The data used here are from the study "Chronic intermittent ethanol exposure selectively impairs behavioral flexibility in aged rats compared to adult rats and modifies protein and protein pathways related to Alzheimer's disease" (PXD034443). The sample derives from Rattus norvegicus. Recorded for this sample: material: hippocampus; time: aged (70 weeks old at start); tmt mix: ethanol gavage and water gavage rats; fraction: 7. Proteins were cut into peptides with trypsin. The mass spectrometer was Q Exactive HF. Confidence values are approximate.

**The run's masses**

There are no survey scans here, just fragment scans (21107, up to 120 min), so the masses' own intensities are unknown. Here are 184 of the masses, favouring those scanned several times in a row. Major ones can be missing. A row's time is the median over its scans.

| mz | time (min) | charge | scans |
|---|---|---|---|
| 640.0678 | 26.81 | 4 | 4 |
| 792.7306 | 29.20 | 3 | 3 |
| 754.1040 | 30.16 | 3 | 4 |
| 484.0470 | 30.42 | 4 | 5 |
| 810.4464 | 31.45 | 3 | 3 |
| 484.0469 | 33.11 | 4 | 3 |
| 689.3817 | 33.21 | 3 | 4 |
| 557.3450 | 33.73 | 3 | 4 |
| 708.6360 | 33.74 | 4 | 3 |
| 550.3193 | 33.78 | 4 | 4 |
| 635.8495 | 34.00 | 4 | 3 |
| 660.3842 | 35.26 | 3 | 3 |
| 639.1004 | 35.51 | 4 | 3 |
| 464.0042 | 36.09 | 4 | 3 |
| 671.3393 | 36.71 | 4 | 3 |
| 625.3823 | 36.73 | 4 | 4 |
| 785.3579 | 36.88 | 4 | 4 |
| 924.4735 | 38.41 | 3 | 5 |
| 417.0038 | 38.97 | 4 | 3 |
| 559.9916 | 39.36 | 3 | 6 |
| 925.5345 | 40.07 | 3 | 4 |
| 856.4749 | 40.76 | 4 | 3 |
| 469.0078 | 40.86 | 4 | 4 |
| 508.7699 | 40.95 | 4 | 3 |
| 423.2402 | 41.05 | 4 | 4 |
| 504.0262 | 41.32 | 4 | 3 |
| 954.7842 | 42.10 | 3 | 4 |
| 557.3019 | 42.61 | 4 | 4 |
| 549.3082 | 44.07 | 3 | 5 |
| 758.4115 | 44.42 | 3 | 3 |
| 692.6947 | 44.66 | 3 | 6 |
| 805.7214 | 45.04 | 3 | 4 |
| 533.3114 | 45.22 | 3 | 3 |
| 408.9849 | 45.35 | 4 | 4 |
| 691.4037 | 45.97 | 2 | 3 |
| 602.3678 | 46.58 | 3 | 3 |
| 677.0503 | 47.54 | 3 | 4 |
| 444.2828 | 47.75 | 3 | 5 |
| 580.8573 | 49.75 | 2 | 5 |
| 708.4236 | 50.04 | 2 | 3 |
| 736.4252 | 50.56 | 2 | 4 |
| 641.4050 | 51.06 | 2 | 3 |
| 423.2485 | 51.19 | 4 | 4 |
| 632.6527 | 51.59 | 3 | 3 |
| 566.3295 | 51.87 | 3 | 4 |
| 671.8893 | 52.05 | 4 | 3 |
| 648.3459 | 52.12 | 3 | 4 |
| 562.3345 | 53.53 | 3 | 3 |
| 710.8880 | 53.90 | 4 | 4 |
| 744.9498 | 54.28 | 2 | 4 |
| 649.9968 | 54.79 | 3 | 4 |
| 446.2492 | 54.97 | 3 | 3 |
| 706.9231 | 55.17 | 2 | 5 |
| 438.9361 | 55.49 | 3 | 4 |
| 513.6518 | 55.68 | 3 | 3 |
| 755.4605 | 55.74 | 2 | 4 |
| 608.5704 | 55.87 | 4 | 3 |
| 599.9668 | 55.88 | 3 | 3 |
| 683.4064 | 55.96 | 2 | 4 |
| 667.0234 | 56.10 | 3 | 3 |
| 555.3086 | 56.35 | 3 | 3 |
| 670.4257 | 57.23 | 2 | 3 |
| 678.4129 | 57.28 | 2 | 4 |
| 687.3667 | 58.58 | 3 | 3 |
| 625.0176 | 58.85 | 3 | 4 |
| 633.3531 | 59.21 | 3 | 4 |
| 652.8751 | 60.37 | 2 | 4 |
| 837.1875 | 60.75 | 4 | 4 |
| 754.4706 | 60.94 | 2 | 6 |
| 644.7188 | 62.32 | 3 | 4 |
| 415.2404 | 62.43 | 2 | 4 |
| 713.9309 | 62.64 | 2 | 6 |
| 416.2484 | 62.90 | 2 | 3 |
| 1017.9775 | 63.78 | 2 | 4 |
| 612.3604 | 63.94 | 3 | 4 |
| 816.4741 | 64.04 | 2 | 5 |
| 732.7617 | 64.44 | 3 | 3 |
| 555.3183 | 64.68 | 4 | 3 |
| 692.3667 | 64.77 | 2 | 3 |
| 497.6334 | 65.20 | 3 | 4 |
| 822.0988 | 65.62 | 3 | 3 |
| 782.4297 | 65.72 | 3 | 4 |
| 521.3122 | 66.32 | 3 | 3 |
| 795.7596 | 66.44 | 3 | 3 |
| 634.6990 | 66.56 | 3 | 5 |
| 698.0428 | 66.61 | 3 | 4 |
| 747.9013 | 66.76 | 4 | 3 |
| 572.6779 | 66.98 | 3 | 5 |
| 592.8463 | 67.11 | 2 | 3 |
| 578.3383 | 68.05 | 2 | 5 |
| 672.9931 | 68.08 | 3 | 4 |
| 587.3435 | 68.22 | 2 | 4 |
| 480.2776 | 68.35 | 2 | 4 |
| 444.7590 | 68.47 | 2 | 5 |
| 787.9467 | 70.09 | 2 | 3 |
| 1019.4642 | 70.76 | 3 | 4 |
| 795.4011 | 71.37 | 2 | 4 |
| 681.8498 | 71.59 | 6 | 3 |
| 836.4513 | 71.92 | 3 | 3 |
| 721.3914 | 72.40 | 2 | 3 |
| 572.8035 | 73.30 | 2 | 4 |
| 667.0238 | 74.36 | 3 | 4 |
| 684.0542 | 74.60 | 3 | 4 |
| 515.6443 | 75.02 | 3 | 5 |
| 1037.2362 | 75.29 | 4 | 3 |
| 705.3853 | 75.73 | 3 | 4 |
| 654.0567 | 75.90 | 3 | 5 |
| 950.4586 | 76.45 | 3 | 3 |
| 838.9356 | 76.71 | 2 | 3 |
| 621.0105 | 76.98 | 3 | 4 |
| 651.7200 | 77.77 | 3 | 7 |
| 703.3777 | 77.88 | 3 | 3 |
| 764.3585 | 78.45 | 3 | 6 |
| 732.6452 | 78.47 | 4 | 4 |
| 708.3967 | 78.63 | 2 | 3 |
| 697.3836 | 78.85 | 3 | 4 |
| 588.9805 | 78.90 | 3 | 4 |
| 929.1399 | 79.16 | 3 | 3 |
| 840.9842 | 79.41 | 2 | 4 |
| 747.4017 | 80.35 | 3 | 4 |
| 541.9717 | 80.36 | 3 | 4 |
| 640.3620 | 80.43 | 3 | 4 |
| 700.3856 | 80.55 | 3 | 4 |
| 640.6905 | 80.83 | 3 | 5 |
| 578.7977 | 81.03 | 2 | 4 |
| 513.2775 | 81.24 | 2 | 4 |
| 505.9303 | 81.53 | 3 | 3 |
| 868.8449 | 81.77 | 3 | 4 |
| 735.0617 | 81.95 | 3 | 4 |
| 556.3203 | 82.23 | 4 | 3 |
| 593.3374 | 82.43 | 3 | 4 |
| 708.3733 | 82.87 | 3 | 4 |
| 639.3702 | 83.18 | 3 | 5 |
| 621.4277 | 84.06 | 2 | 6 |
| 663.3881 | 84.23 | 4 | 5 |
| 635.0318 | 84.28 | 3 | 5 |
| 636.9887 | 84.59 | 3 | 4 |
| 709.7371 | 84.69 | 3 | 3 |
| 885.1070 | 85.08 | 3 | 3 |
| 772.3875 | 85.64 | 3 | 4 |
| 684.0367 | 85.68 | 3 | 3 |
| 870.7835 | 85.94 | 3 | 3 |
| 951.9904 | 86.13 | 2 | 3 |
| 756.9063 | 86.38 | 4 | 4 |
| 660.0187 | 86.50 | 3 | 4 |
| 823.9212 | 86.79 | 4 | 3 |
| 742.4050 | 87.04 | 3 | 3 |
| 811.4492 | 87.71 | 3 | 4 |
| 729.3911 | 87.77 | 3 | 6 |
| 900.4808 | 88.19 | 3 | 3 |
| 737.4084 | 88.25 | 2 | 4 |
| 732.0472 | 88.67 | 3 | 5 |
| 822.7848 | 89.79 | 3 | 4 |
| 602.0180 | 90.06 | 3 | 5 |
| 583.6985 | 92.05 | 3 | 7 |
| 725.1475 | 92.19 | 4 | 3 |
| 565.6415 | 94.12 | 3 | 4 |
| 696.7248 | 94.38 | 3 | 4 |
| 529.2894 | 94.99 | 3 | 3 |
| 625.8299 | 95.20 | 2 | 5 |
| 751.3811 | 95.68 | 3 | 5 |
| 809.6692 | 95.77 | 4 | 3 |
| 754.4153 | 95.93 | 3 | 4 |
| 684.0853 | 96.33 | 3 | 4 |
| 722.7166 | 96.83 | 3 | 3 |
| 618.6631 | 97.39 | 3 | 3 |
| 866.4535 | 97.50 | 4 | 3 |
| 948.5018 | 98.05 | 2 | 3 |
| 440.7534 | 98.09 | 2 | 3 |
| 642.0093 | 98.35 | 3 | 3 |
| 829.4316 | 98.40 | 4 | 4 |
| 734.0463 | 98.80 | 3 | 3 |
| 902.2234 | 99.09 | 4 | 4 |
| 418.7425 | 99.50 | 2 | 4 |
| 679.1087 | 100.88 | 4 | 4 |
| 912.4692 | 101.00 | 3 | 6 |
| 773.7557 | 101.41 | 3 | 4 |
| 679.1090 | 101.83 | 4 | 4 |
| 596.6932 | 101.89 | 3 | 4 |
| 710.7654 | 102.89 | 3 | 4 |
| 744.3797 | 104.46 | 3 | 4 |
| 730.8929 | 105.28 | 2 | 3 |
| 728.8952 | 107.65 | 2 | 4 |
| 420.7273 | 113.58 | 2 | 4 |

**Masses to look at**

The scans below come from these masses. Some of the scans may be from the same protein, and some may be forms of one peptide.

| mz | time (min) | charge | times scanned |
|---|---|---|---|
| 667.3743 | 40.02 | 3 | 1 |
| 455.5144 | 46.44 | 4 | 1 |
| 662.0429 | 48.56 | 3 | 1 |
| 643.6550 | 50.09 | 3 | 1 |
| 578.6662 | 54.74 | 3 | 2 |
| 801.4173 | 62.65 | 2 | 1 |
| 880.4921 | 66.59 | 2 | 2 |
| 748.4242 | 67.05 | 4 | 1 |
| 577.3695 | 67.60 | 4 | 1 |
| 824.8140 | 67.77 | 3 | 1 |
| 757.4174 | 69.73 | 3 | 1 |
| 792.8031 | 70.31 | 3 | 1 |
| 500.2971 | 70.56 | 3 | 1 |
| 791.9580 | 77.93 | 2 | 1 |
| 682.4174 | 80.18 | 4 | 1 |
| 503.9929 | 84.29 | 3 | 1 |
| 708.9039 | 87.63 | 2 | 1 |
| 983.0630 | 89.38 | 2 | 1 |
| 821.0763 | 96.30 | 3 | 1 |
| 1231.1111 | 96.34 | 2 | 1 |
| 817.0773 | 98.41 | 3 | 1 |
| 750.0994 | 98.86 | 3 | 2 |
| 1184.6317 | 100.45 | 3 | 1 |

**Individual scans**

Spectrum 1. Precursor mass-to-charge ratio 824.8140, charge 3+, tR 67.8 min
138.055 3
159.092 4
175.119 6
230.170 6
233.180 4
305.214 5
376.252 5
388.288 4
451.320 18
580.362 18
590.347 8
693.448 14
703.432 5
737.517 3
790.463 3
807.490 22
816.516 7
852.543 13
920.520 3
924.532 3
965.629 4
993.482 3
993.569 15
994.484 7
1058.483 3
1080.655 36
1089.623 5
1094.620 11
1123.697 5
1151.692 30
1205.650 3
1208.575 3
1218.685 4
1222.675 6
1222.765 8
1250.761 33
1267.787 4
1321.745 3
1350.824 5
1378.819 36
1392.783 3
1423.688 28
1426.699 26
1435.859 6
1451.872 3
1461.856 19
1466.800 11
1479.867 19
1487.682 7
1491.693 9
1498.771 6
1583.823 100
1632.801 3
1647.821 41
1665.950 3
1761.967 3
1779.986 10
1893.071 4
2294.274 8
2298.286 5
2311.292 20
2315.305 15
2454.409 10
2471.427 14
Ions assigned:
* 159.09 = imm W
* 305.21 = tag ion
* 451.32 = y1
* 580.36 = y2
* 693.45 = y3
* 737.52 = b1
* 790.46 = y4-17
* 807.49 = y4
* 852.54 = b2
* 965.63 = b3
* 993.57 = y5
* 1080.66 = b4
* 1094.62 = y6
* 1123.70 = a5
* 1151.69 = b5
* 1205.65 = y7-17
* 1222.68 = y7
* 1222.77 = a6
* 1250.76 = b6
* 1321.75 = y8
* 1350.82 = a7
* 1378.82 = b7
* 1392.78 = y9
* 1451.87 = a8
* 1461.86 = b8-18
* 1479.87 = b8
* 1665.95 = b9
* 1761.97 = b10-18
* 1779.99 = b10
* 1893.07 = b11
Rank 1: [TMTpro]-K[TMTpro]DIDAVQTWNLEK[TMTpro]
Probability correct: 0.99
Also possible: none found
From: Microtubule-actin cross-linking factor 1 (Macf1, D3ZHV2)

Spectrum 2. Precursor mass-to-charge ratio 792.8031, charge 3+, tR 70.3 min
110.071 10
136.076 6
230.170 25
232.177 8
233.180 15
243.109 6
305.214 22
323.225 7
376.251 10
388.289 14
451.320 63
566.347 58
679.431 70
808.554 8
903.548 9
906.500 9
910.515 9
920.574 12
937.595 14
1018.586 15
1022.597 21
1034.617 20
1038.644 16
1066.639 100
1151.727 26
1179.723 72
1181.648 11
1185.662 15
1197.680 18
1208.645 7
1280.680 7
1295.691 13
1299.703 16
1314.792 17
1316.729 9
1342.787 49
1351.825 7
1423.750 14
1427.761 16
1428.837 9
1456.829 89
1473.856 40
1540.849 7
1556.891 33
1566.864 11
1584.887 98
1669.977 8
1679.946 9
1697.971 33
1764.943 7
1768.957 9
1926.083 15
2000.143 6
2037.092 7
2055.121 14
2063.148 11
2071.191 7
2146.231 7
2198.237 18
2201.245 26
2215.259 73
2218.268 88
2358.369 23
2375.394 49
Ions assigned:
* 136.08 = imm Y
* 243.11 = internal NQ
* 305.21 = tag ion
* 376.25 = b1
* 451.32 = y1
* 566.35 = y2
* 679.43 = y3
* 808.55 = b2
* 903.55 = y5-17
* 920.57 = y5
* 937.60 = b3
* 1034.62 = y6
* 1038.64 = a4
* 1066.64 = b4
* 1151.73 = a5
* 1179.72 = b5
* 1197.68 = y7
* 1314.79 = a6
* 1342.79 = b6
* 1428.84 = a7
* 1456.83 = b7
* 1556.89 = a8
* 1566.86 = b8-18
* 1584.89 = b8
* 1669.98 = a9
* 1697.97 = b9
* 1926.08 = b11
Rank 1: [TMTpro]-AK[TMTpro]EEIYNQLLDK[TMTpro]
Probability correct: 0.99
Also possible: none found
From: Microtubule-actin cross-linking factor 1 (Macf1, D3ZHV2)

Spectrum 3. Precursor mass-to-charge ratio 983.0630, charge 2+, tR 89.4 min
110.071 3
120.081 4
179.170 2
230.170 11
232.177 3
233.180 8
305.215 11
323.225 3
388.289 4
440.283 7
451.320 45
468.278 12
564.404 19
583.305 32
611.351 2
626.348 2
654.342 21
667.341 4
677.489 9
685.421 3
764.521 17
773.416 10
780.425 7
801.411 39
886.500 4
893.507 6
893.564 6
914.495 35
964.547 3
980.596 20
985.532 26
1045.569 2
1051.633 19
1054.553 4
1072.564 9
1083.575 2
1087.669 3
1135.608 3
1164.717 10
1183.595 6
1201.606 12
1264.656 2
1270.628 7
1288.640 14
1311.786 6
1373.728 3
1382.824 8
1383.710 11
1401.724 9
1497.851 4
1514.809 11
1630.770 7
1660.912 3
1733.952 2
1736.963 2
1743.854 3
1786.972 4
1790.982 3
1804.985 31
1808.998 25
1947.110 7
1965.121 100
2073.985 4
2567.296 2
Ions assigned:
* 120.08 = imm F
* 305.22 = tag ion
* 440.28 = a1
* 451.32 = y1
* 468.28 = b1
* 564.40 = y2
* 583.31 = b2
* 626.35 = a3
* 654.34 = b3
* 677.49 = y3
* 764.52 = y4
* 773.42 = a4
* 801.41 = b4
* 886.50 = a5
* 893.56 = y5
* 914.50 = b5
* 980.60 = y6
* 985.53 = b6
* 1051.63 = y7
* 1054.55 = b7-18
* 1072.56 = b7
* 1164.72 = y8
* 1183.60 = b8-18
* 1201.61 = b8
* 1270.63 = b9-18
* 1288.64 = b9
* 1311.79 = y9
* 1373.73 = a10
* 1382.82 = y10
* 1383.71 = b10-18
* 1401.72 = b10
* 1497.85 = y11
* 1514.81 = b11
* 1965.12 = parent
Rank 1: [TMTpro]-YDAFLASESLIK[TMTpro]
Probability correct: 0.99
Also possible: none found
From: Large ribosomal subunit protein uL1 (Rpl10a, P62907)

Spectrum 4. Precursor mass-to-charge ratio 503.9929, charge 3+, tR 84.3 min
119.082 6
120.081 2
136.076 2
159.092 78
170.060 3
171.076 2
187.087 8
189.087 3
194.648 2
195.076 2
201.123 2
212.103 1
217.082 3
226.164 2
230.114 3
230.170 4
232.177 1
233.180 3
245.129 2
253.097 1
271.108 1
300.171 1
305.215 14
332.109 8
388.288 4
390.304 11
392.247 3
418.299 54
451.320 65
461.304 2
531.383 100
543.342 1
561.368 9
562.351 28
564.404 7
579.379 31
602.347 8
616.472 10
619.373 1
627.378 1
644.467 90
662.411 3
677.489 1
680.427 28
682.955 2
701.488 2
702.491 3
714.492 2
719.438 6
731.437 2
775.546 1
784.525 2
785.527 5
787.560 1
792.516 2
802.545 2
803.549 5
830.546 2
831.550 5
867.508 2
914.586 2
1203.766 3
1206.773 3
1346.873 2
Ions assigned:
* 159.09 = imm W
* 212.10 = internal TQ-18
* 226.16 = y1^2+
* 230.11 = internal TQ
* 300.17 = internal LW
* 305.22 = tag ion
* 390.30 = a1
* 418.30 = b1
* 451.32 = y1
* 531.38 = b2
* 561.37 = y2-18
* 562.35 = y2-17
* 579.38 = y2
* 616.47 = a3
* 644.47 = b3
* 662.41 = y3-18
* 680.43 = y3
* 830.55 = b4
Rank 1: [TMTpro]-LLLWTQK[TMTpro]
Probability correct: 0.99
Also possible: none found
From: Microtubule-actin cross-linking factor 1 (Macf1, D3ZHV2)

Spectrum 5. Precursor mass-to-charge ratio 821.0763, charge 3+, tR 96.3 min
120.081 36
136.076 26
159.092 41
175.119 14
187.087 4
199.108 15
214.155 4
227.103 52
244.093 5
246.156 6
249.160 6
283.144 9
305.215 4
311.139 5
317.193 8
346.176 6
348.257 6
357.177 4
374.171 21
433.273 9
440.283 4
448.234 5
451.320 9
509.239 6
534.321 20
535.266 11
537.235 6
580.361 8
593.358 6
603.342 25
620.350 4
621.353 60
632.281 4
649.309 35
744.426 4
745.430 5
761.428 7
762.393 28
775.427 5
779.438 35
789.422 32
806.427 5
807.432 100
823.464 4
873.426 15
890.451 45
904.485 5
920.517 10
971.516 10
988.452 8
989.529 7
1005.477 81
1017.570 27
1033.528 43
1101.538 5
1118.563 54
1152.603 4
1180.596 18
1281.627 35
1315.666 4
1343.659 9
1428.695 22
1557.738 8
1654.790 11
Ions assigned:
* 120.08 = imm F
* 136.08 = imm Y
* 159.09 = imm W
* 175.12 = y1
* 199.11 = internal PE-28
* 227.10 = internal PE
* 244.09 = internal DQ
* 246.16 = y2
* 283.14 = internal FY-28
* 305.22 = tag ion
* 311.14 = internal FY
* 317.19 = y3
* 357.18 = internal IDQ
* 374.17 = internal PEF
* 433.27 = b2
* 448.23 = y4
* 534.32 = b3
* 535.27 = y5
* 537.24 = internal PEFY
* 593.36 = a4
* 603.34 = b4-18
* 621.35 = b4
* 632.28 = y6-17
* 649.31 = y6
* 762.39 = y7
* 779.44 = a5
* 789.42 = b5-18
* 807.43 = b5
* 873.43 = y8-17
* 890.45 = y8
* 904.49 = b6
* 988.45 = y9-17
* 1005.48 = y9
* 1033.53 = b7
* 1101.54 = y10-17
* 1118.56 = y10
* 1152.60 = a8
* 1180.60 = b8
* 1281.63 = y11
* 1315.67 = a9
* 1343.66 = b9
* 1428.70 = y12
* 1557.74 = y13
* 1654.79 = y14
Rank 1: [TMTpro]-GATSWPEFYIDQLNSMAAR
Probability correct: 0.99
Also possible: none found
From: Disheveled-associated activator of morphogenesis 1 (Daam1, A0A8I6GM04)

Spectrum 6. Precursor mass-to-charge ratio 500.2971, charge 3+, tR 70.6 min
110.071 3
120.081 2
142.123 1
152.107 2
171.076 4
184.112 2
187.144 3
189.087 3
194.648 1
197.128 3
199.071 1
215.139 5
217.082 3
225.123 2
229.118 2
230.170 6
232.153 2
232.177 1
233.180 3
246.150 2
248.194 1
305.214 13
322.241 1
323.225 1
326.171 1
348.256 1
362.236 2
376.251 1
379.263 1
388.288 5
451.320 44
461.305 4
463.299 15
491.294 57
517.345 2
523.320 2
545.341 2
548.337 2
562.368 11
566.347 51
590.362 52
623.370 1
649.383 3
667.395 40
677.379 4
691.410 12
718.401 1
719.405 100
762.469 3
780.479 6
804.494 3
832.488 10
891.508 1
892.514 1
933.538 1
Ions assigned:
* 187.14 = internal LT-28
* 189.09 = internal TD-28
* 197.13 = internal LT-18
* 199.07 = internal TD-18
* 215.14 = internal LT
* 217.08 = internal TD
* 229.12 = internal VE
* 305.21 = tag ion
* 451.32 = y1
* 463.30 = a1
* 491.29 = b1
* 548.34 = y2-18
* 562.37 = a2
* 566.35 = y2
* 590.36 = b2
* 649.38 = y3-18
* 667.40 = y3
* 691.41 = a3
* 719.41 = b3
* 762.47 = y4-18
* 780.48 = y4
* 804.49 = a4
* 832.49 = b4
* 891.51 = y5-18
* 892.51 = y5-18 isotope
* 933.54 = b5
Rank 1: [TMTpro]-WVELTDK[TMTpro]
Probability correct: 0.99
Also possible: none found
From: Microtubule-actin cross-linking factor 1 (Macf1, D3ZHV2)

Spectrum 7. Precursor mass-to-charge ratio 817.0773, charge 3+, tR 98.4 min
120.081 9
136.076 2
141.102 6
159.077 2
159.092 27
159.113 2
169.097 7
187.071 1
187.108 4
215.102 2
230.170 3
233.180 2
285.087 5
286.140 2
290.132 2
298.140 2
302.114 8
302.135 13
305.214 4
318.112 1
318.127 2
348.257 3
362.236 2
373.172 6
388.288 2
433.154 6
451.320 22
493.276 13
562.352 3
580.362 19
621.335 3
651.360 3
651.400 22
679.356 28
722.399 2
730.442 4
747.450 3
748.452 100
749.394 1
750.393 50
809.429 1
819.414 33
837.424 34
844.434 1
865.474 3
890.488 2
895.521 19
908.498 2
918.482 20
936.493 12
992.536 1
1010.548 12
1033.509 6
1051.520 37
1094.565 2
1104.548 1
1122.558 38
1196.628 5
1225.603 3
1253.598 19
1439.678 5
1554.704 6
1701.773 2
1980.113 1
Ions assigned:
* 120.08 = imm F
* 141.10 = internal PA-28
* 159.08 = internal AS
* 159.09 = imm W
* 159.11 = internal SV-28
* 169.10 = internal PA
* 187.07 = internal DA
* 187.11 = internal SV
* 215.10 = internal VD
* 286.14 = internal VDA
* 290.13 = internal MW-28
* 298.14 = internal PAE
* 302.11 = internal WD
* 302.14 = internal SVD
* 305.21 = tag ion
* 318.11 = internal DAM
* 318.13 = internal MW
* 362.24 = b1
* 373.17 = internal ASVD
* 433.15 = internal MWD
* 451.32 = y1
* 493.28 = b2
* 562.35 = y2-18
* 580.36 = y2
* 651.36 = a3
* 651.40 = y3
* 679.36 = b3
* 722.40 = a4
* 730.44 = y4-18
* 748.45 = y4
* 750.39 = b4
* 809.43 = a5
* 819.41 = b5-18
* 837.42 = b5
* 895.52 = y5
* 908.50 = a6
* 918.48 = b6-18
* 936.49 = b6
* 992.54 = y6-18
* 1010.55 = y6
* 1033.51 = b7-18
* 1051.52 = b7
* 1094.57 = a8
* 1104.55 = b8-18
* 1122.56 = b8
* 1196.63 = y7
* 1225.60 = a9
* 1253.60 = b9
* 1439.68 = b10
* 1554.70 = b11
* 1701.77 = b12
Rank 1: [TMTpro]-GMWASVDAMWDFPAEK[TMTpro]
Probability correct: 0.99
Also possible: none found
From: CAAX prenyl protease (Zmpste24, A6IS04)

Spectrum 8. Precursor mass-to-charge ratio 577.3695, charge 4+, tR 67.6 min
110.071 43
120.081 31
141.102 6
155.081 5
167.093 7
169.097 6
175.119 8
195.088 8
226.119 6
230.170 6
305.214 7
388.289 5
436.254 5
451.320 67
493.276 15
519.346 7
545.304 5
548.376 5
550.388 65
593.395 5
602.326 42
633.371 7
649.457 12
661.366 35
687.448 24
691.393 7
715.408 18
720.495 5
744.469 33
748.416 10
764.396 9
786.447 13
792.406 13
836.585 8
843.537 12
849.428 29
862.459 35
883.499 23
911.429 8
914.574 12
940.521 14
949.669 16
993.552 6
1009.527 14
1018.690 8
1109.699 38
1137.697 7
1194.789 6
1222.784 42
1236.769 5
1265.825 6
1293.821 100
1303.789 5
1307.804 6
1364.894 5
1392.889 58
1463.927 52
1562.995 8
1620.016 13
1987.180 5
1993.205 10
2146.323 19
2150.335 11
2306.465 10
Ions assigned:
* 110.07 = imm H
* 167.09 = internal GH-28
* 195.09 = internal GH
* 305.21 = tag ion
* 451.32 = y1
* 550.39 = y2
* 687.45 = y3
* 744.47 = y4
* 836.59 = b2
* 843.54 = y5
* 914.57 = y6
* 949.67 = b3
* 1109.70 = b4
* 1194.79 = a5
* 1222.78 = b5
* 1265.83 = a6
* 1293.82 = b6
* 1364.89 = a7
* 1392.89 = b7
* 1463.93 = b8
* 1563.00 = b9
* 1620.02 = b10
* 2306.47 = parent
Rank 1: [TMTpro]-K[TMTpro]VLC[Carbamidomethyl]LAVAVGHVK[TMTpro]
Probability correct: 0.99
Also possible: none found
From: Large ribosomal subunit protein uL1 (Rpl10a, P62907)
Probably co-isolated: [TMTpro]-MGPAMGPALGAGIER (3+), giving y1 175.12, b2 493.28, y5 545.30, y6 602.33, b4 661.37, y7 715.41, y8 786.45, b5 792.41, b6 849.43, y9 883.50, y10 940.52

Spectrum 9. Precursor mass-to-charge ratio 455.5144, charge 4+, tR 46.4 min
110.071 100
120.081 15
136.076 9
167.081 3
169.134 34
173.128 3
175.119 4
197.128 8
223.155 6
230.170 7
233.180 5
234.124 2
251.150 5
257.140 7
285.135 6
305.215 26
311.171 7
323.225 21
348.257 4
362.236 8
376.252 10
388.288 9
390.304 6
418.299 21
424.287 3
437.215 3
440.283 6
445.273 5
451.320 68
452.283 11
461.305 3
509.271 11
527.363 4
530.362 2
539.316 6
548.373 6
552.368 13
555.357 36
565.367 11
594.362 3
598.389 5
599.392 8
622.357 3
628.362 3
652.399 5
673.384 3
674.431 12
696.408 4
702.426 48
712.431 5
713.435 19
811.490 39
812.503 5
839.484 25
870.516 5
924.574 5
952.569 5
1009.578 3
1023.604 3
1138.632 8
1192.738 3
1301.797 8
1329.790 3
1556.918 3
Ions assigned:
* 110.07 = imm H
* 120.08 = imm F
* 223.16 = internal HI-28
* 251.15 = internal HI
* 257.14 = internal HF-28
* 285.14 = internal HF
* 305.22 = tag ion
* 390.30 = a1
* 418.30 = b1
* 437.22 = internal HIAD
* 451.32 = y1
* 527.36 = a2
* 552.37 = y2
* 555.36 = b2
* 674.43 = a3
* 702.43 = b3
* 811.49 = a4
* 839.48 = b4
* 924.57 = a5
* 952.57 = b5
* 1023.60 = b6
* 1138.63 = b7
Rank 1: [TMTpro]-IHFHIADETK[TMTpro]
Probability correct: 0.99
Also possible: none found
From: Ubiquitin carboxyl-terminal hydrolase 54 (Usp54, Q6IE24)

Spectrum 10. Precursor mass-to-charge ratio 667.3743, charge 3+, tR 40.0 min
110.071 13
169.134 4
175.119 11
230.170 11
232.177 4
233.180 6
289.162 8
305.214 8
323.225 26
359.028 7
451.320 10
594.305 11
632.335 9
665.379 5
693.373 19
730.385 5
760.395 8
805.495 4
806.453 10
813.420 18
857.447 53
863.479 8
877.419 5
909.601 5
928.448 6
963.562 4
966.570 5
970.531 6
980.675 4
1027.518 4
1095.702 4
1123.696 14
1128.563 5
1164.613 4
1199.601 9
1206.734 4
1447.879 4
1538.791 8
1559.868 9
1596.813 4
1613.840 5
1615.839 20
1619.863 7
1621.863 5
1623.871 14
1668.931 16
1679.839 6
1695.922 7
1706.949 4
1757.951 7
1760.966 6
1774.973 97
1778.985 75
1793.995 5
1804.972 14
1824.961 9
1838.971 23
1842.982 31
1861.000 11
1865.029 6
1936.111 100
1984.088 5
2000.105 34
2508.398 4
Ions assigned:
* 175.12 = y1
* 289.16 = y3
* 305.21 = tag ion
* 730.39 = y7
* 813.42 = y8-64
* 877.42 = y8
* 909.60 = b3
* 928.45 = y9-64
* 1027.52 = y10-64
* 1095.70 = a5
* 1123.70 = b5
* 1128.56 = y11-64
* 1199.60 = y12-64
* 1206.73 = b6-64
* 1447.88 = b8-64
* 2000.11 = parent
Rank 1: [TMTpro]-K[TMTpro]ATVDM[Oxidation]LQAEGGR
Probability correct: 0.90
Also possible: none found
From: Microtubule-actin cross-linking factor 1 (Macf1, D3ZHV2)

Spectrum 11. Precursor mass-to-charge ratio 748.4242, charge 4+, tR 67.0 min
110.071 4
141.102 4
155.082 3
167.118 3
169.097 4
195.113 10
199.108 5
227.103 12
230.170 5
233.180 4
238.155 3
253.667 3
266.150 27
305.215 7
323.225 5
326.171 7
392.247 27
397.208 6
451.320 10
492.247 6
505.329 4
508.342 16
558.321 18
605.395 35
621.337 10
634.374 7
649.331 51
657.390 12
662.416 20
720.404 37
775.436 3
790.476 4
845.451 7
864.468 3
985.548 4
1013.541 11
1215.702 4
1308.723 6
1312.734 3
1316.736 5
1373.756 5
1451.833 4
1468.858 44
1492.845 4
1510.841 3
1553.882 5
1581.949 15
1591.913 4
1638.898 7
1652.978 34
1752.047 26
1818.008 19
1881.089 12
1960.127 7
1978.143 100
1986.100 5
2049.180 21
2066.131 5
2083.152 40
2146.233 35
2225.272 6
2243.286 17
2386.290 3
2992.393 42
Ions assigned:
* 141.10 = internal PA-28
* 155.08 = internal GP
* 167.12 = internal PP-28
* 169.10 = internal PA
* 195.11 = internal PP
* 199.11 = internal PE-28
* 227.10 = internal PE
* 266.15 = internal PPA
* 305.22 = tag ion
* 326.17 = internal PEV
* 392.25 = b1
* 397.21 = internal APEV
* 451.32 = y1
* 492.25 = internal PPAPE
* 508.34 = y2
* 605.40 = y3
* 621.34 = a3
* 649.33 = b3
* 662.42 = y4
* 790.48 = y6
* 845.45 = b5
* 985.55 = a7
* 1013.54 = b7
* 1215.70 = y10
* 1451.83 = y12-17
* 1468.86 = y12
* 1581.95 = y13
* 1652.98 = y14
* 1752.05 = y15
* 1881.09 = y16
* 1960.13 = y17-18
* 1978.14 = y17
* 2049.18 = y18
* 2146.23 = y19
* 2225.27 = y20-18
* 2243.29 = y20
* 2386.29 = b21
Rank 1: [TMTpro]-SPC[Carbamidomethyl]VPPAPEVALPRPVTQGAGPGK[TMTpro]
Probability correct: 0.99
Also possible: none found
From: Phosphatidylinositol 4,5-bisphosphate 5-phosphatase A (Inpp5j, Q9JMC1)

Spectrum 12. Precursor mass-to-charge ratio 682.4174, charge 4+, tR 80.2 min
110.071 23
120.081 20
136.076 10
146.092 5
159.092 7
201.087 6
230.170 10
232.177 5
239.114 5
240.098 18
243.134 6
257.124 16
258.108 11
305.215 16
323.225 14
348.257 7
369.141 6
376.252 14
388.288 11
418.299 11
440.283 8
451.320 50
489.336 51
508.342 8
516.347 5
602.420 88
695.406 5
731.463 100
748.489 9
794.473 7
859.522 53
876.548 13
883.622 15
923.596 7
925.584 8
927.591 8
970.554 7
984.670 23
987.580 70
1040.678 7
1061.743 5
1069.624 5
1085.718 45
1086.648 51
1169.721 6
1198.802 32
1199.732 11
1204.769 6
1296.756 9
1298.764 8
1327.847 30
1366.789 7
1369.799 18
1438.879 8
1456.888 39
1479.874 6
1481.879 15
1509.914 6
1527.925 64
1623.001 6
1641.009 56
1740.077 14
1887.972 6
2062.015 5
Ions assigned:
* 201.09 = internal AE
* 240.10 = internal EQ-18
* 243.13 = internal LE
* 257.12 = internal QQ
* 258.11 = internal EQ
* 305.22 = tag ion
* 348.26 = a1
* 376.25 = b1
* 451.32 = y1
* 489.34 = b2
* 602.42 = b3
* 731.46 = b4
* 748.49 = internal LTTK[TMTpro]
* 859.52 = b5
* 883.62 = y2
* 970.55 = b6-17
* 984.67 = y3
* 987.58 = b6
* 1069.62 = b7-17
* 1085.72 = y4
* 1086.65 = b7
* 1198.80 = y5
* 1199.73 = b8
* 1327.85 = y6
* 1438.88 = y7-18
* 1456.89 = y7
* 1509.91 = y8-18
* 1527.93 = y8
* 1623.00 = y9-18
* 1641.01 = y9
* 1740.08 = y10
Rank 1: [TMTpro]-AILEQQVLAEELTTK[TMTpro]K[TMTpro]
Probability correct: 0.99
Also possible: none found
From: Microtubule-actin cross-linking factor 1 (Macf1, D3ZHV2)

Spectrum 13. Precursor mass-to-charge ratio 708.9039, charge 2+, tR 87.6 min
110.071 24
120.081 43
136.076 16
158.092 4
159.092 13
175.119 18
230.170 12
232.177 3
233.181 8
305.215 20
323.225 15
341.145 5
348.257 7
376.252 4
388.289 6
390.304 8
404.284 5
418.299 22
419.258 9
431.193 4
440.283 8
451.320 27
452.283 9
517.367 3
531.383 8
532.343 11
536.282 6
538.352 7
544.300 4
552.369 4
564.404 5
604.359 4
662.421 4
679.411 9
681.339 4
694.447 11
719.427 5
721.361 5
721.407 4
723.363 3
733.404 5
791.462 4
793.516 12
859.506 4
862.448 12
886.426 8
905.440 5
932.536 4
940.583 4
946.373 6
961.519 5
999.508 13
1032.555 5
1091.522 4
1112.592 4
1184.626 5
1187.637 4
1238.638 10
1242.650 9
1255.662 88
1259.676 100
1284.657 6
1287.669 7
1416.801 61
Ions assigned:
* 120.08 = imm F
* 136.08 = imm Y
* 158.09 = y1-17
* 175.12 = y1
* 305.22 = tag ion
* 390.30 = a1
* 418.30 = b1
* 531.38 = b2
* 694.45 = b3
* 723.36 = y6
* 793.52 = b4
* 886.43 = y7
* 940.58 = b5
* 999.51 = y8
* 1416.80 = parent
Rank 1: [TMTpro]-LLYVFAC[Carbamidomethyl]AR
Probability correct: 0.99
Also possible: none found
From: RCG53787 (Pdcd2l, A6JA87)

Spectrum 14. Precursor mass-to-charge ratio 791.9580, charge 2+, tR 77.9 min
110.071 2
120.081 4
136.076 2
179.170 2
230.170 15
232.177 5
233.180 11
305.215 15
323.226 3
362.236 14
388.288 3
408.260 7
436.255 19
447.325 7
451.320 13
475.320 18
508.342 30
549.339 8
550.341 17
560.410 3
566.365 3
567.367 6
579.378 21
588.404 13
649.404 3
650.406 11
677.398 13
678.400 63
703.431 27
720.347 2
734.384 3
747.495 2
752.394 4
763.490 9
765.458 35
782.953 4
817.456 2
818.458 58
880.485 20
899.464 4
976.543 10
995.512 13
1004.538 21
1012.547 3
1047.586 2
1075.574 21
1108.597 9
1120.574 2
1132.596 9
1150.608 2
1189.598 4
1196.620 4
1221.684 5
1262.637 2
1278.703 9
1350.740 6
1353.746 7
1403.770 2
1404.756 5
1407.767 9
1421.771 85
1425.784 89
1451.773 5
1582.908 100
Ions assigned:
* 305.22 = tag ion
* 362.24 = b1
* 447.33 = a2
* 451.32 = y1
* 475.32 = b2
* 508.34 = y2
* 560.41 = a3
* 579.38 = y3
* 588.40 = b3
* 703.43 = b4
* 765.46 = y4
* 782.95 = parent-18^2+
* 818.46 = b5
* 880.49 = y5
* 976.54 = a6
* 995.51 = y6
* 1004.54 = b6
* 1047.59 = a7
* 1075.57 = b7
* 1108.60 = y7
* 1132.60 = b8
* 1221.68 = y8
* 1582.91 = parent
Rank 1: [TMTpro]-GLLDDWAGK[TMTpro]
Probability correct: 0.99
Also possible: none found
From: Microtubule-actin cross-linking factor 1 (Macf1, D3ZHV2)

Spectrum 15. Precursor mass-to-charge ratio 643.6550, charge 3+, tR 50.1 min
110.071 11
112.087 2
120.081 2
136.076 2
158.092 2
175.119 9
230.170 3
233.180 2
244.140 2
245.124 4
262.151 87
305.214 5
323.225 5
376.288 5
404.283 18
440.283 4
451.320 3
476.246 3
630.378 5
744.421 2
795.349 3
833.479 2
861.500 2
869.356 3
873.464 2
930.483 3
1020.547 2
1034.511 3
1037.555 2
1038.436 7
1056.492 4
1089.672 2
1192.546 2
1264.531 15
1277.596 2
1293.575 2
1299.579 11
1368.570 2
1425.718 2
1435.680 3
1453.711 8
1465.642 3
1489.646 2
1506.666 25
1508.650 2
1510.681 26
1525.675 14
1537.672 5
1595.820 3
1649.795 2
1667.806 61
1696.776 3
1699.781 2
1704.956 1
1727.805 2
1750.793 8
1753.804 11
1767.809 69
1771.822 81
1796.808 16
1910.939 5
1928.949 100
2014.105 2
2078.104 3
Ions assigned: no assignments
Rank 1: no reliable match

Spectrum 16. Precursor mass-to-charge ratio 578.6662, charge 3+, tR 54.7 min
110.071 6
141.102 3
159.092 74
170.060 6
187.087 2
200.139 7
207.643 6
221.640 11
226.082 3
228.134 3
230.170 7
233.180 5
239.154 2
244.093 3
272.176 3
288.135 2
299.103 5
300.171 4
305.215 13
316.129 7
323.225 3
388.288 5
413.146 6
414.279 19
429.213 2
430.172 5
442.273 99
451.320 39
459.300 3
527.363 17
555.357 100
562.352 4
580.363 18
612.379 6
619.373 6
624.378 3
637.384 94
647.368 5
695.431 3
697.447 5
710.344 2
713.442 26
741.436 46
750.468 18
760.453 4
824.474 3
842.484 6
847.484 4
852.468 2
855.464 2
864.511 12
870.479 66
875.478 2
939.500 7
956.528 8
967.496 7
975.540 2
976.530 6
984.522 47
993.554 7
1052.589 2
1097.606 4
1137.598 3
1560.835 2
Ions assigned:
* 110.07 = imm H
* 159.09 = imm W
* 200.14 = internal NL-28
* 221.64 = b1^2+
* 226.08 = internal EN-18
* 228.13 = internal NL
* 244.09 = internal EN
* 272.18 = internal LW-28
* 288.14 = internal WE-28
* 300.17 = internal LW
* 305.22 = tag ion
* 316.13 = internal WE
* 414.28 = a1
* 429.21 = internal LWE
* 430.17 = internal WEN
* 442.27 = b1
* 451.32 = y1
* 527.36 = a2
* 555.36 = b2
* 562.35 = y2-18
* 580.36 = y2
* 619.37 = y3-18
* 637.38 = y3
* 713.44 = a3
* 741.44 = b3
* 750.47 = y4
* 842.48 = a4
* 847.48 = y5-17
* 852.47 = b4-18
* 864.51 = y5
* 870.48 = b4
* 956.53 = a5
* 967.50 = b5-17
* 975.54 = y6-18
* 976.53 = y6-17
* 984.52 = b5
* 993.55 = y6
* 1097.61 = b6
* 1137.60 = b7-17
Rank 1: [TMTpro]-HLWENLGEK[TMTpro]
Probability correct: 0.99
Also possible: none found
From: Microtubule-actin cross-linking factor 1 (Macf1, D3ZHV2)

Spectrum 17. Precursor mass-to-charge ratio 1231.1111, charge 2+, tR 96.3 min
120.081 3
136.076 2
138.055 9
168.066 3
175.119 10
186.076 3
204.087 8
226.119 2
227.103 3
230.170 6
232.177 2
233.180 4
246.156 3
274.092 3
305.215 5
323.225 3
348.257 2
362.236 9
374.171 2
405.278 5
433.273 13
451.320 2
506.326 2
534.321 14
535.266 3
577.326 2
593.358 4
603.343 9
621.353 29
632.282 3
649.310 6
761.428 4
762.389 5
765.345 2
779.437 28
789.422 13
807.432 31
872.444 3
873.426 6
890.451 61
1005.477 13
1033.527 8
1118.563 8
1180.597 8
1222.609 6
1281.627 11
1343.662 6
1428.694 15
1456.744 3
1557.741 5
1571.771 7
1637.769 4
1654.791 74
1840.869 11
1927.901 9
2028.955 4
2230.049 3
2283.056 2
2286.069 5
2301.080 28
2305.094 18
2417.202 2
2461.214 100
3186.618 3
The same neutral mass as scan 5, in a different charge state and at about the same time. The peaks in common include that scan's y7, y8, y9, y10, y11, y12, y13 and y14.
Ions assigned:
* 120.08 = imm F
* 136.08 = imm Y
* 175.12 = y1
* 227.10 = internal PE
* 246.16 = y2
* 305.22 = tag ion
* 362.24 = b1
* 374.17 = internal PEF
* 405.28 = a2
* 433.27 = b2
* 506.33 = a3
* 534.32 = b3
* 535.27 = y5
* 593.36 = a4
* 603.34 = b4-18
* 621.35 = b4
* 632.28 = y6-17
* 649.31 = y6
* 762.39 = y7
* 765.35 = internal PEFYID
* 779.44 = a5
* 789.42 = b5-18
* 807.43 = b5
* 872.44 = y8-18
* 873.43 = y8-17
* 890.45 = y8
* 1005.48 = y9
* 1033.53 = b7
* 1118.56 = y10
* 1180.60 = b8
* 1222.61 = parent-17^2+
* 1281.63 = y11
* 1343.66 = b9
* 1428.69 = y12
* 1456.74 = b10
* 1557.74 = y13
* 1571.77 = b11
* 1637.77 = y14-17
* 1654.79 = y14
* 1840.87 = y15
* 1927.90 = y16
* 2028.96 = y17
* 2461.21 = parent
Rank 1: [TMTpro]-GATSWPEFYIDQLNSMAAR
Probability correct: 0.99
Also possible: none found
From: Disheveled-associated activator of morphogenesis 1 (Daam1, A0A8I6GM04)

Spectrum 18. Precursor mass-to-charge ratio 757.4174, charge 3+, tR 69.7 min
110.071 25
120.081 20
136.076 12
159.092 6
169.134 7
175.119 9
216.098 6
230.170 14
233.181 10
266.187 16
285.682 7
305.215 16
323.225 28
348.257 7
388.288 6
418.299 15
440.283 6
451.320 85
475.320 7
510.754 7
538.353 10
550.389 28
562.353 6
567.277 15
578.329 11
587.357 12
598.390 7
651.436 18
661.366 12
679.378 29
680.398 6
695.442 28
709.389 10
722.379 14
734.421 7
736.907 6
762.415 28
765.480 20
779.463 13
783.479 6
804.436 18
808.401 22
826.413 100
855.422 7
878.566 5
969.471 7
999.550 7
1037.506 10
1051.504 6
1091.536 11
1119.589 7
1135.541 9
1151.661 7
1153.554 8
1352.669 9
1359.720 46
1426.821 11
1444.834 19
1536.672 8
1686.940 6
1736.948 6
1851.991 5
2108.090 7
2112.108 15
Ions assigned:
* 216.10 = internal NT
* 305.22 = tag ion
* 418.30 = b1
* 451.32 = y1
* 550.39 = y2
* 567.28 = internal PPVGTD
* 578.33 = b2
* 651.44 = y3
* 661.37 = b3-18
* 679.38 = b3
* 762.42 = b4-64
* 765.48 = y4
* 808.40 = b4-18
* 826.41 = b4
* 878.57 = y5
* 1119.59 = b7
* 1151.66 = y8
* 1426.82 = y11-18
* 1444.83 = y11
Rank 1: [TMTpro]-LC[Carbamidomethyl]TM[Oxidation]PPVGTDLNTVK[TMTpro]
Probability correct: 0.99
Also possible: none found
From: Microtubule-actin cross-linking factor 1 (Macf1, D3ZHV2)

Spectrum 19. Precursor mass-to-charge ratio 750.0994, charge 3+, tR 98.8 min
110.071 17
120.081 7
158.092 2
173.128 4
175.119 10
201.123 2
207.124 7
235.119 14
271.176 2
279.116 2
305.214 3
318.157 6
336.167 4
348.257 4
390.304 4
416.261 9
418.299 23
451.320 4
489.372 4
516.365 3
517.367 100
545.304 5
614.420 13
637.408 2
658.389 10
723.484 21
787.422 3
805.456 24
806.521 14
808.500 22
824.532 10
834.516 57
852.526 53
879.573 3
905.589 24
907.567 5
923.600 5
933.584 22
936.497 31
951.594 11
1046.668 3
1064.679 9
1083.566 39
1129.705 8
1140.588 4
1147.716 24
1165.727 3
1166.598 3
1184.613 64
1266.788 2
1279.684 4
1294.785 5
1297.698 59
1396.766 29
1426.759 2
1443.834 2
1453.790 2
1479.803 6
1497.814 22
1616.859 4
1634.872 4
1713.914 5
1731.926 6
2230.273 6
Ions assigned:
* 110.07 = imm H
* 120.08 = imm F
* 158.09 = y1-17
* 173.13 = internal TV-28
* 175.12 = y1
* 201.12 = internal TV
* 207.12 = internal PH-28
* 235.12 = internal PH
* 271.18 = y2-17
* 279.12 = internal FM
* 305.21 = tag ion
* 318.16 = internal PHT-18
* 336.17 = internal PHT
* 390.30 = a1
* 416.26 = y3
* 418.30 = b1
* 489.37 = a2
* 517.37 = b2
* 545.30 = y4
* 614.42 = b3
* 658.39 = y5
* 805.46 = y6
* 824.53 = a5
* 834.52 = b5-18
* 852.53 = b5
* 923.60 = a6
* 933.58 = b6-18
* 936.50 = y7
* 951.59 = b6
* 1046.67 = b7-18
* 1064.68 = b7
* 1083.57 = y8
* 1147.72 = b8-18
* 1165.73 = b8
* 1166.60 = y9-18
* 1184.61 = y9
* 1279.68 = y10-18
* 1294.79 = b9-18
* 1297.70 = y10
* 1396.77 = y11
* 1443.83 = b10
* 1479.80 = y12-18
* 1497.81 = y12
* 1616.86 = y13-18
* 1634.87 = y13
* 1713.91 = y14-18
* 1731.93 = y14
Rank 1: [TMTpro]-LVPHTVLTFMFLEQLR
Probability correct: 0.99
Also possible: none found
From: Mitochondrial dicarboxylate carrier (Slc25a10, O89035)

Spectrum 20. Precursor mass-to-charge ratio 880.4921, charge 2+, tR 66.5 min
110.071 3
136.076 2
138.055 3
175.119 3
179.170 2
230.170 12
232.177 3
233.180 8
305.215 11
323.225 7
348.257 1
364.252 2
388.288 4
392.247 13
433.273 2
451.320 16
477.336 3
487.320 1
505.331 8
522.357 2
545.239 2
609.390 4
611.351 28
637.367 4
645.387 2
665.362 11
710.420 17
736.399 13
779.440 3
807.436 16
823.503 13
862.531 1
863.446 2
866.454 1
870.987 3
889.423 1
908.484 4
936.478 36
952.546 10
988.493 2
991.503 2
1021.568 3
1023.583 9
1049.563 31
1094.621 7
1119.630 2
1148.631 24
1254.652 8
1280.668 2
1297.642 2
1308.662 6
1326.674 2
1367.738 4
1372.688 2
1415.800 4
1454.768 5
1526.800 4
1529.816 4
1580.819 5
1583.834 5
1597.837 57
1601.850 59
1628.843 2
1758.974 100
Ions assigned: no assignments
Rank 1: no peptide assigned

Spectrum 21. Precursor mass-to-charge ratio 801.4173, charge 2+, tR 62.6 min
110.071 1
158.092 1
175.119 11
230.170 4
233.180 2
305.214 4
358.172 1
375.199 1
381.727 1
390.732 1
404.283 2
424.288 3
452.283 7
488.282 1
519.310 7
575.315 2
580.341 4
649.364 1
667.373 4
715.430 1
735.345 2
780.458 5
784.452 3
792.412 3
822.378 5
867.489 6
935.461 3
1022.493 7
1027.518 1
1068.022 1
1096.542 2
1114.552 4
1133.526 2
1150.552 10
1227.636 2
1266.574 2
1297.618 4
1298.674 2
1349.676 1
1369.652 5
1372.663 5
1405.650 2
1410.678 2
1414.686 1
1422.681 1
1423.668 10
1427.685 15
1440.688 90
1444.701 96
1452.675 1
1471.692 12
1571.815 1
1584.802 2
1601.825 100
Ions assigned:
* 158.09 = y1-17
* 175.12 = y1
* 305.21 = tag ion
* 358.17 = y3-17
* 375.20 = y3
* 424.29 = a1
* 452.28 = b1
* 488.28 = y4
* 575.32 = y5
* 580.34 = b2
* 649.36 = b3-18
* 667.37 = b3
* 735.35 = y6
* 780.46 = b4
* 792.41 = parent-18^2+
* 822.38 = y7
* 867.49 = b5
* 935.46 = y8
* 1022.49 = y9
* 1027.52 = b6
* 1096.54 = b7-18
* 1114.55 = b7
* 1133.53 = y10-17
* 1150.55 = y10
* 1227.64 = b8
* 1298.67 = b9
* 1410.68 = b10-17
* 1601.83 = parent
Rank 1: [TMTpro]-FQSLSC[Carbamidomethyl]SLAER
Probability correct: 0.99
Also possible: none found
From: Microtubule-actin cross-linking factor 1 (Macf1, D3ZHV2)

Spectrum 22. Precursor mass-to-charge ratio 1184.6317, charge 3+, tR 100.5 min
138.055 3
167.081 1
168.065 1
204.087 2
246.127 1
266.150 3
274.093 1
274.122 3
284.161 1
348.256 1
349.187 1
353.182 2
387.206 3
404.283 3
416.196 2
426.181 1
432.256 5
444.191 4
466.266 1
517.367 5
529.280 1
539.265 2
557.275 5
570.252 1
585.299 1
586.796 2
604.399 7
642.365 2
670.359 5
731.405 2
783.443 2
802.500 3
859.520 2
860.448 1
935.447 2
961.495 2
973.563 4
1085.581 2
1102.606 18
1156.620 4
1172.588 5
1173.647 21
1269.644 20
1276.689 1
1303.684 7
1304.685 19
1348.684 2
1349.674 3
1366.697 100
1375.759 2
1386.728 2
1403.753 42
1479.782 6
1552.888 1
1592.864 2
Ions assigned:
* 246.13 = internal C[Carbamidomethyl]L-28
* 266.15 = internal VPS-18
* 274.12 = internal C[Carbamidomethyl]L
* 284.16 = internal VPS
* 387.21 = internal C[Carbamidomethyl]LL
* 404.28 = b1
* 432.26 = y4
* 444.19 = internal PSVC[Carbamidomethyl]
* 517.37 = b2
* 557.28 = internal PSVC[Carbamidomethyl]L
* 570.25 = internal PTGNEA
* 586.80 = y11^2+
* 604.40 = b3
* 670.36 = internal PSVC[Carbamidomethyl]LL
* 731.41 = y7
* 802.50 = b5
* 859.52 = b6
* 860.45 = y8
* 961.50 = y9
* 973.56 = b7
* 1085.58 = b8-17
* 1102.61 = b8
* 1156.62 = b9-17
* 1172.59 = y11
* 1173.65 = b9
* 1269.64 = y12
* 1276.69 = a10
* 1304.69 = b10
* 1348.68 = y13-18
* 1349.67 = y13-17
* 1366.70 = y13
* 1375.76 = a11
* 1386.73 = b11-17
* 1403.75 = b11
* 1479.78 = y14
* 1592.86 = y15
Rank 1: [TMTpro]-VISPTGNEAMVPSVC[Carbamidomethyl]LLIPPPNTEAIDVASR
Probability correct: 0.99
Also possible: none found
From: Microtubule-actin cross-linking factor 1 (Macf1, D3ZHV2)

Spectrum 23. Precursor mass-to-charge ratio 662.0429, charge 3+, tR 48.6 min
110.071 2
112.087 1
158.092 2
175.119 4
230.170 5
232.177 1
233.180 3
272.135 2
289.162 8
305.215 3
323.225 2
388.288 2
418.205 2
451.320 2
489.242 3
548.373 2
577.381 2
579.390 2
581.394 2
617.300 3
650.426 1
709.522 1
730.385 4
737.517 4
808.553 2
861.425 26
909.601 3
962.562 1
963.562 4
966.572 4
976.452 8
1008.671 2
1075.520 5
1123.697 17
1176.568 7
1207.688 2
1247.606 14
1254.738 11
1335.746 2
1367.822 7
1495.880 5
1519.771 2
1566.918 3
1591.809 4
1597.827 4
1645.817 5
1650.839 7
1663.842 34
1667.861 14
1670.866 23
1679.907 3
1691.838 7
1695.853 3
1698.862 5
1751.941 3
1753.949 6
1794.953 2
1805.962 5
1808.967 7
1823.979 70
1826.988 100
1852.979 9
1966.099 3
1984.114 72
Relative to scan 10, this peptide measures about 15.99 Da lighter. Shared peaks include scan 10's b3, b5, y1, y3 and y7. Moved by the same mass: that scan's y8 to 861.43.
Ions assigned:
* 112.09 = imm R-17
* 158.09 = y1-17
* 175.12 = y1
* 272.14 = y3-17
* 289.16 = y3
* 305.22 = tag ion
* 418.21 = y4
* 489.24 = y5
* 617.30 = y6
* 709.52 = a1
* 730.39 = y7
* 737.52 = b1
* 808.55 = b2
* 861.43 = y8
* 909.60 = b3
* 976.45 = y9
* 1008.67 = b4
* 1075.52 = y10
* 1123.70 = b5
* 1176.57 = y11
* 1247.61 = y12
* 1254.74 = b6
* 1367.82 = b7
* 1495.88 = b8
* 1566.92 = b9
* 1984.11 = parent
Rank 1: [TMTpro]-K[TMTpro]ATVDMLQAEGGR
Probability correct: 0.99
Also possible: none found
From: Microtubule-actin cross-linking factor 1 (Macf1, D3ZHV2)

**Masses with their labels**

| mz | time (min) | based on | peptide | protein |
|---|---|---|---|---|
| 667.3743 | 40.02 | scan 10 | [TMTpro]-K[TMTpro]ATVDM[Oxidation]LQAEGGR | Macf1 |
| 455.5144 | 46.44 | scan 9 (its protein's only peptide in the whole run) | [TMTpro]-IHFHIADETK[TMTpro] | Usp54 (rests on one peptide) |
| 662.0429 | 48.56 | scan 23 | [TMTpro]-K[TMTpro]ATVDMLQAEGGR | Macf1 |
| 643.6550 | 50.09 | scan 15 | unknown | - |
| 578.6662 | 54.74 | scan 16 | [TMTpro]-HLWENLGEK[TMTpro] | Macf1 |
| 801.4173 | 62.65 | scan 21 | [TMTpro]-FQSLSC[Carbamidomethyl]SLAER | Macf1 |
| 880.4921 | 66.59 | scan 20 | unknown | - |
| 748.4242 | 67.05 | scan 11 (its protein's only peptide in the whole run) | [TMTpro]-SPC[Carbamidomethyl]VPPAPEVALPRPVTQGAGPGK[TMTpro] | Inpp5j (rests on one peptide) |
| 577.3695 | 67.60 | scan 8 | [TMTpro]-K[TMTpro]VLC[Carbamidomethyl]LAVAVGHVK[TMTpro] | Rpl10a |
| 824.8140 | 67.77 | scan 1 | [TMTpro]-K[TMTpro]DIDAVQTWNLEK[TMTpro] | Macf1 |
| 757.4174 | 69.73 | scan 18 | [TMTpro]-LC[Carbamidomethyl]TM[Oxidation]PPVGTDLNTVK[TMTpro] | Macf1 |
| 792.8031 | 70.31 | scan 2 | [TMTpro]-AK[TMTpro]EEIYNQLLDK[TMTpro] | Macf1 |
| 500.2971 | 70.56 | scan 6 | [TMTpro]-WVELTDK[TMTpro] | Macf1 |
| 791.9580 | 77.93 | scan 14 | [TMTpro]-GLLDDWAGK[TMTpro] | Macf1 |
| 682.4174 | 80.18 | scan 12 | [TMTpro]-AILEQQVLAEELTTK[TMTpro]K[TMTpro] | Macf1 |
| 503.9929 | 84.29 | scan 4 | [TMTpro]-LLLWTQK[TMTpro] | Macf1 |
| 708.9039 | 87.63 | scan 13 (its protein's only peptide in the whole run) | [TMTpro]-LLYVFAC[Carbamidomethyl]AR | Pdcd2l (rests on one peptide) |
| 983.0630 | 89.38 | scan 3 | [TMTpro]-YDAFLASESLIK[TMTpro] | Rpl10a |
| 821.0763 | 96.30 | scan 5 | [TMTpro]-GATSWPEFYIDQLNSMAAR | Daam1 |
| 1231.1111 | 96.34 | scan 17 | [TMTpro]-GATSWPEFYIDQLNSMAAR | Daam1 |
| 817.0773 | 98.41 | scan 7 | [TMTpro]-GMWASVDAMWDFPAEK[TMTpro] | Zmpste24 |
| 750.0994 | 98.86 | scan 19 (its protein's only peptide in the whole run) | [TMTpro]-LVPHTVLTFMFLEQLR | Slc25a10 (rests on one peptide) |
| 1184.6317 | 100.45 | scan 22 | [TMTpro]-VISPTGNEAMVPSVC[Carbamidomethyl]LLIPPPNTEAIDVASR | Macf1 |

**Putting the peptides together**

- Scans 1, 2, 4, 6, 10, 12, 14, 16, 18, 21, 22 and 23: 11 peptides of Microtubule-actin cross-linking factor 1 (Macf1, D3ZHV2). These scans cover residues 200-206, 905-935, 965-977, 1463-1478, 2026-2036, 2304-2312, 2602-2608, 3331-3343, 4178-4192, 4244-4252 and 4426-4437 of its 5430 residues.
- Scans 3 and 8: 2 peptides of Large ribosomal subunit protein uL1 (Rpl10a, P62907). These scans cover residues 107-118 and 161-173 of its 217 residues.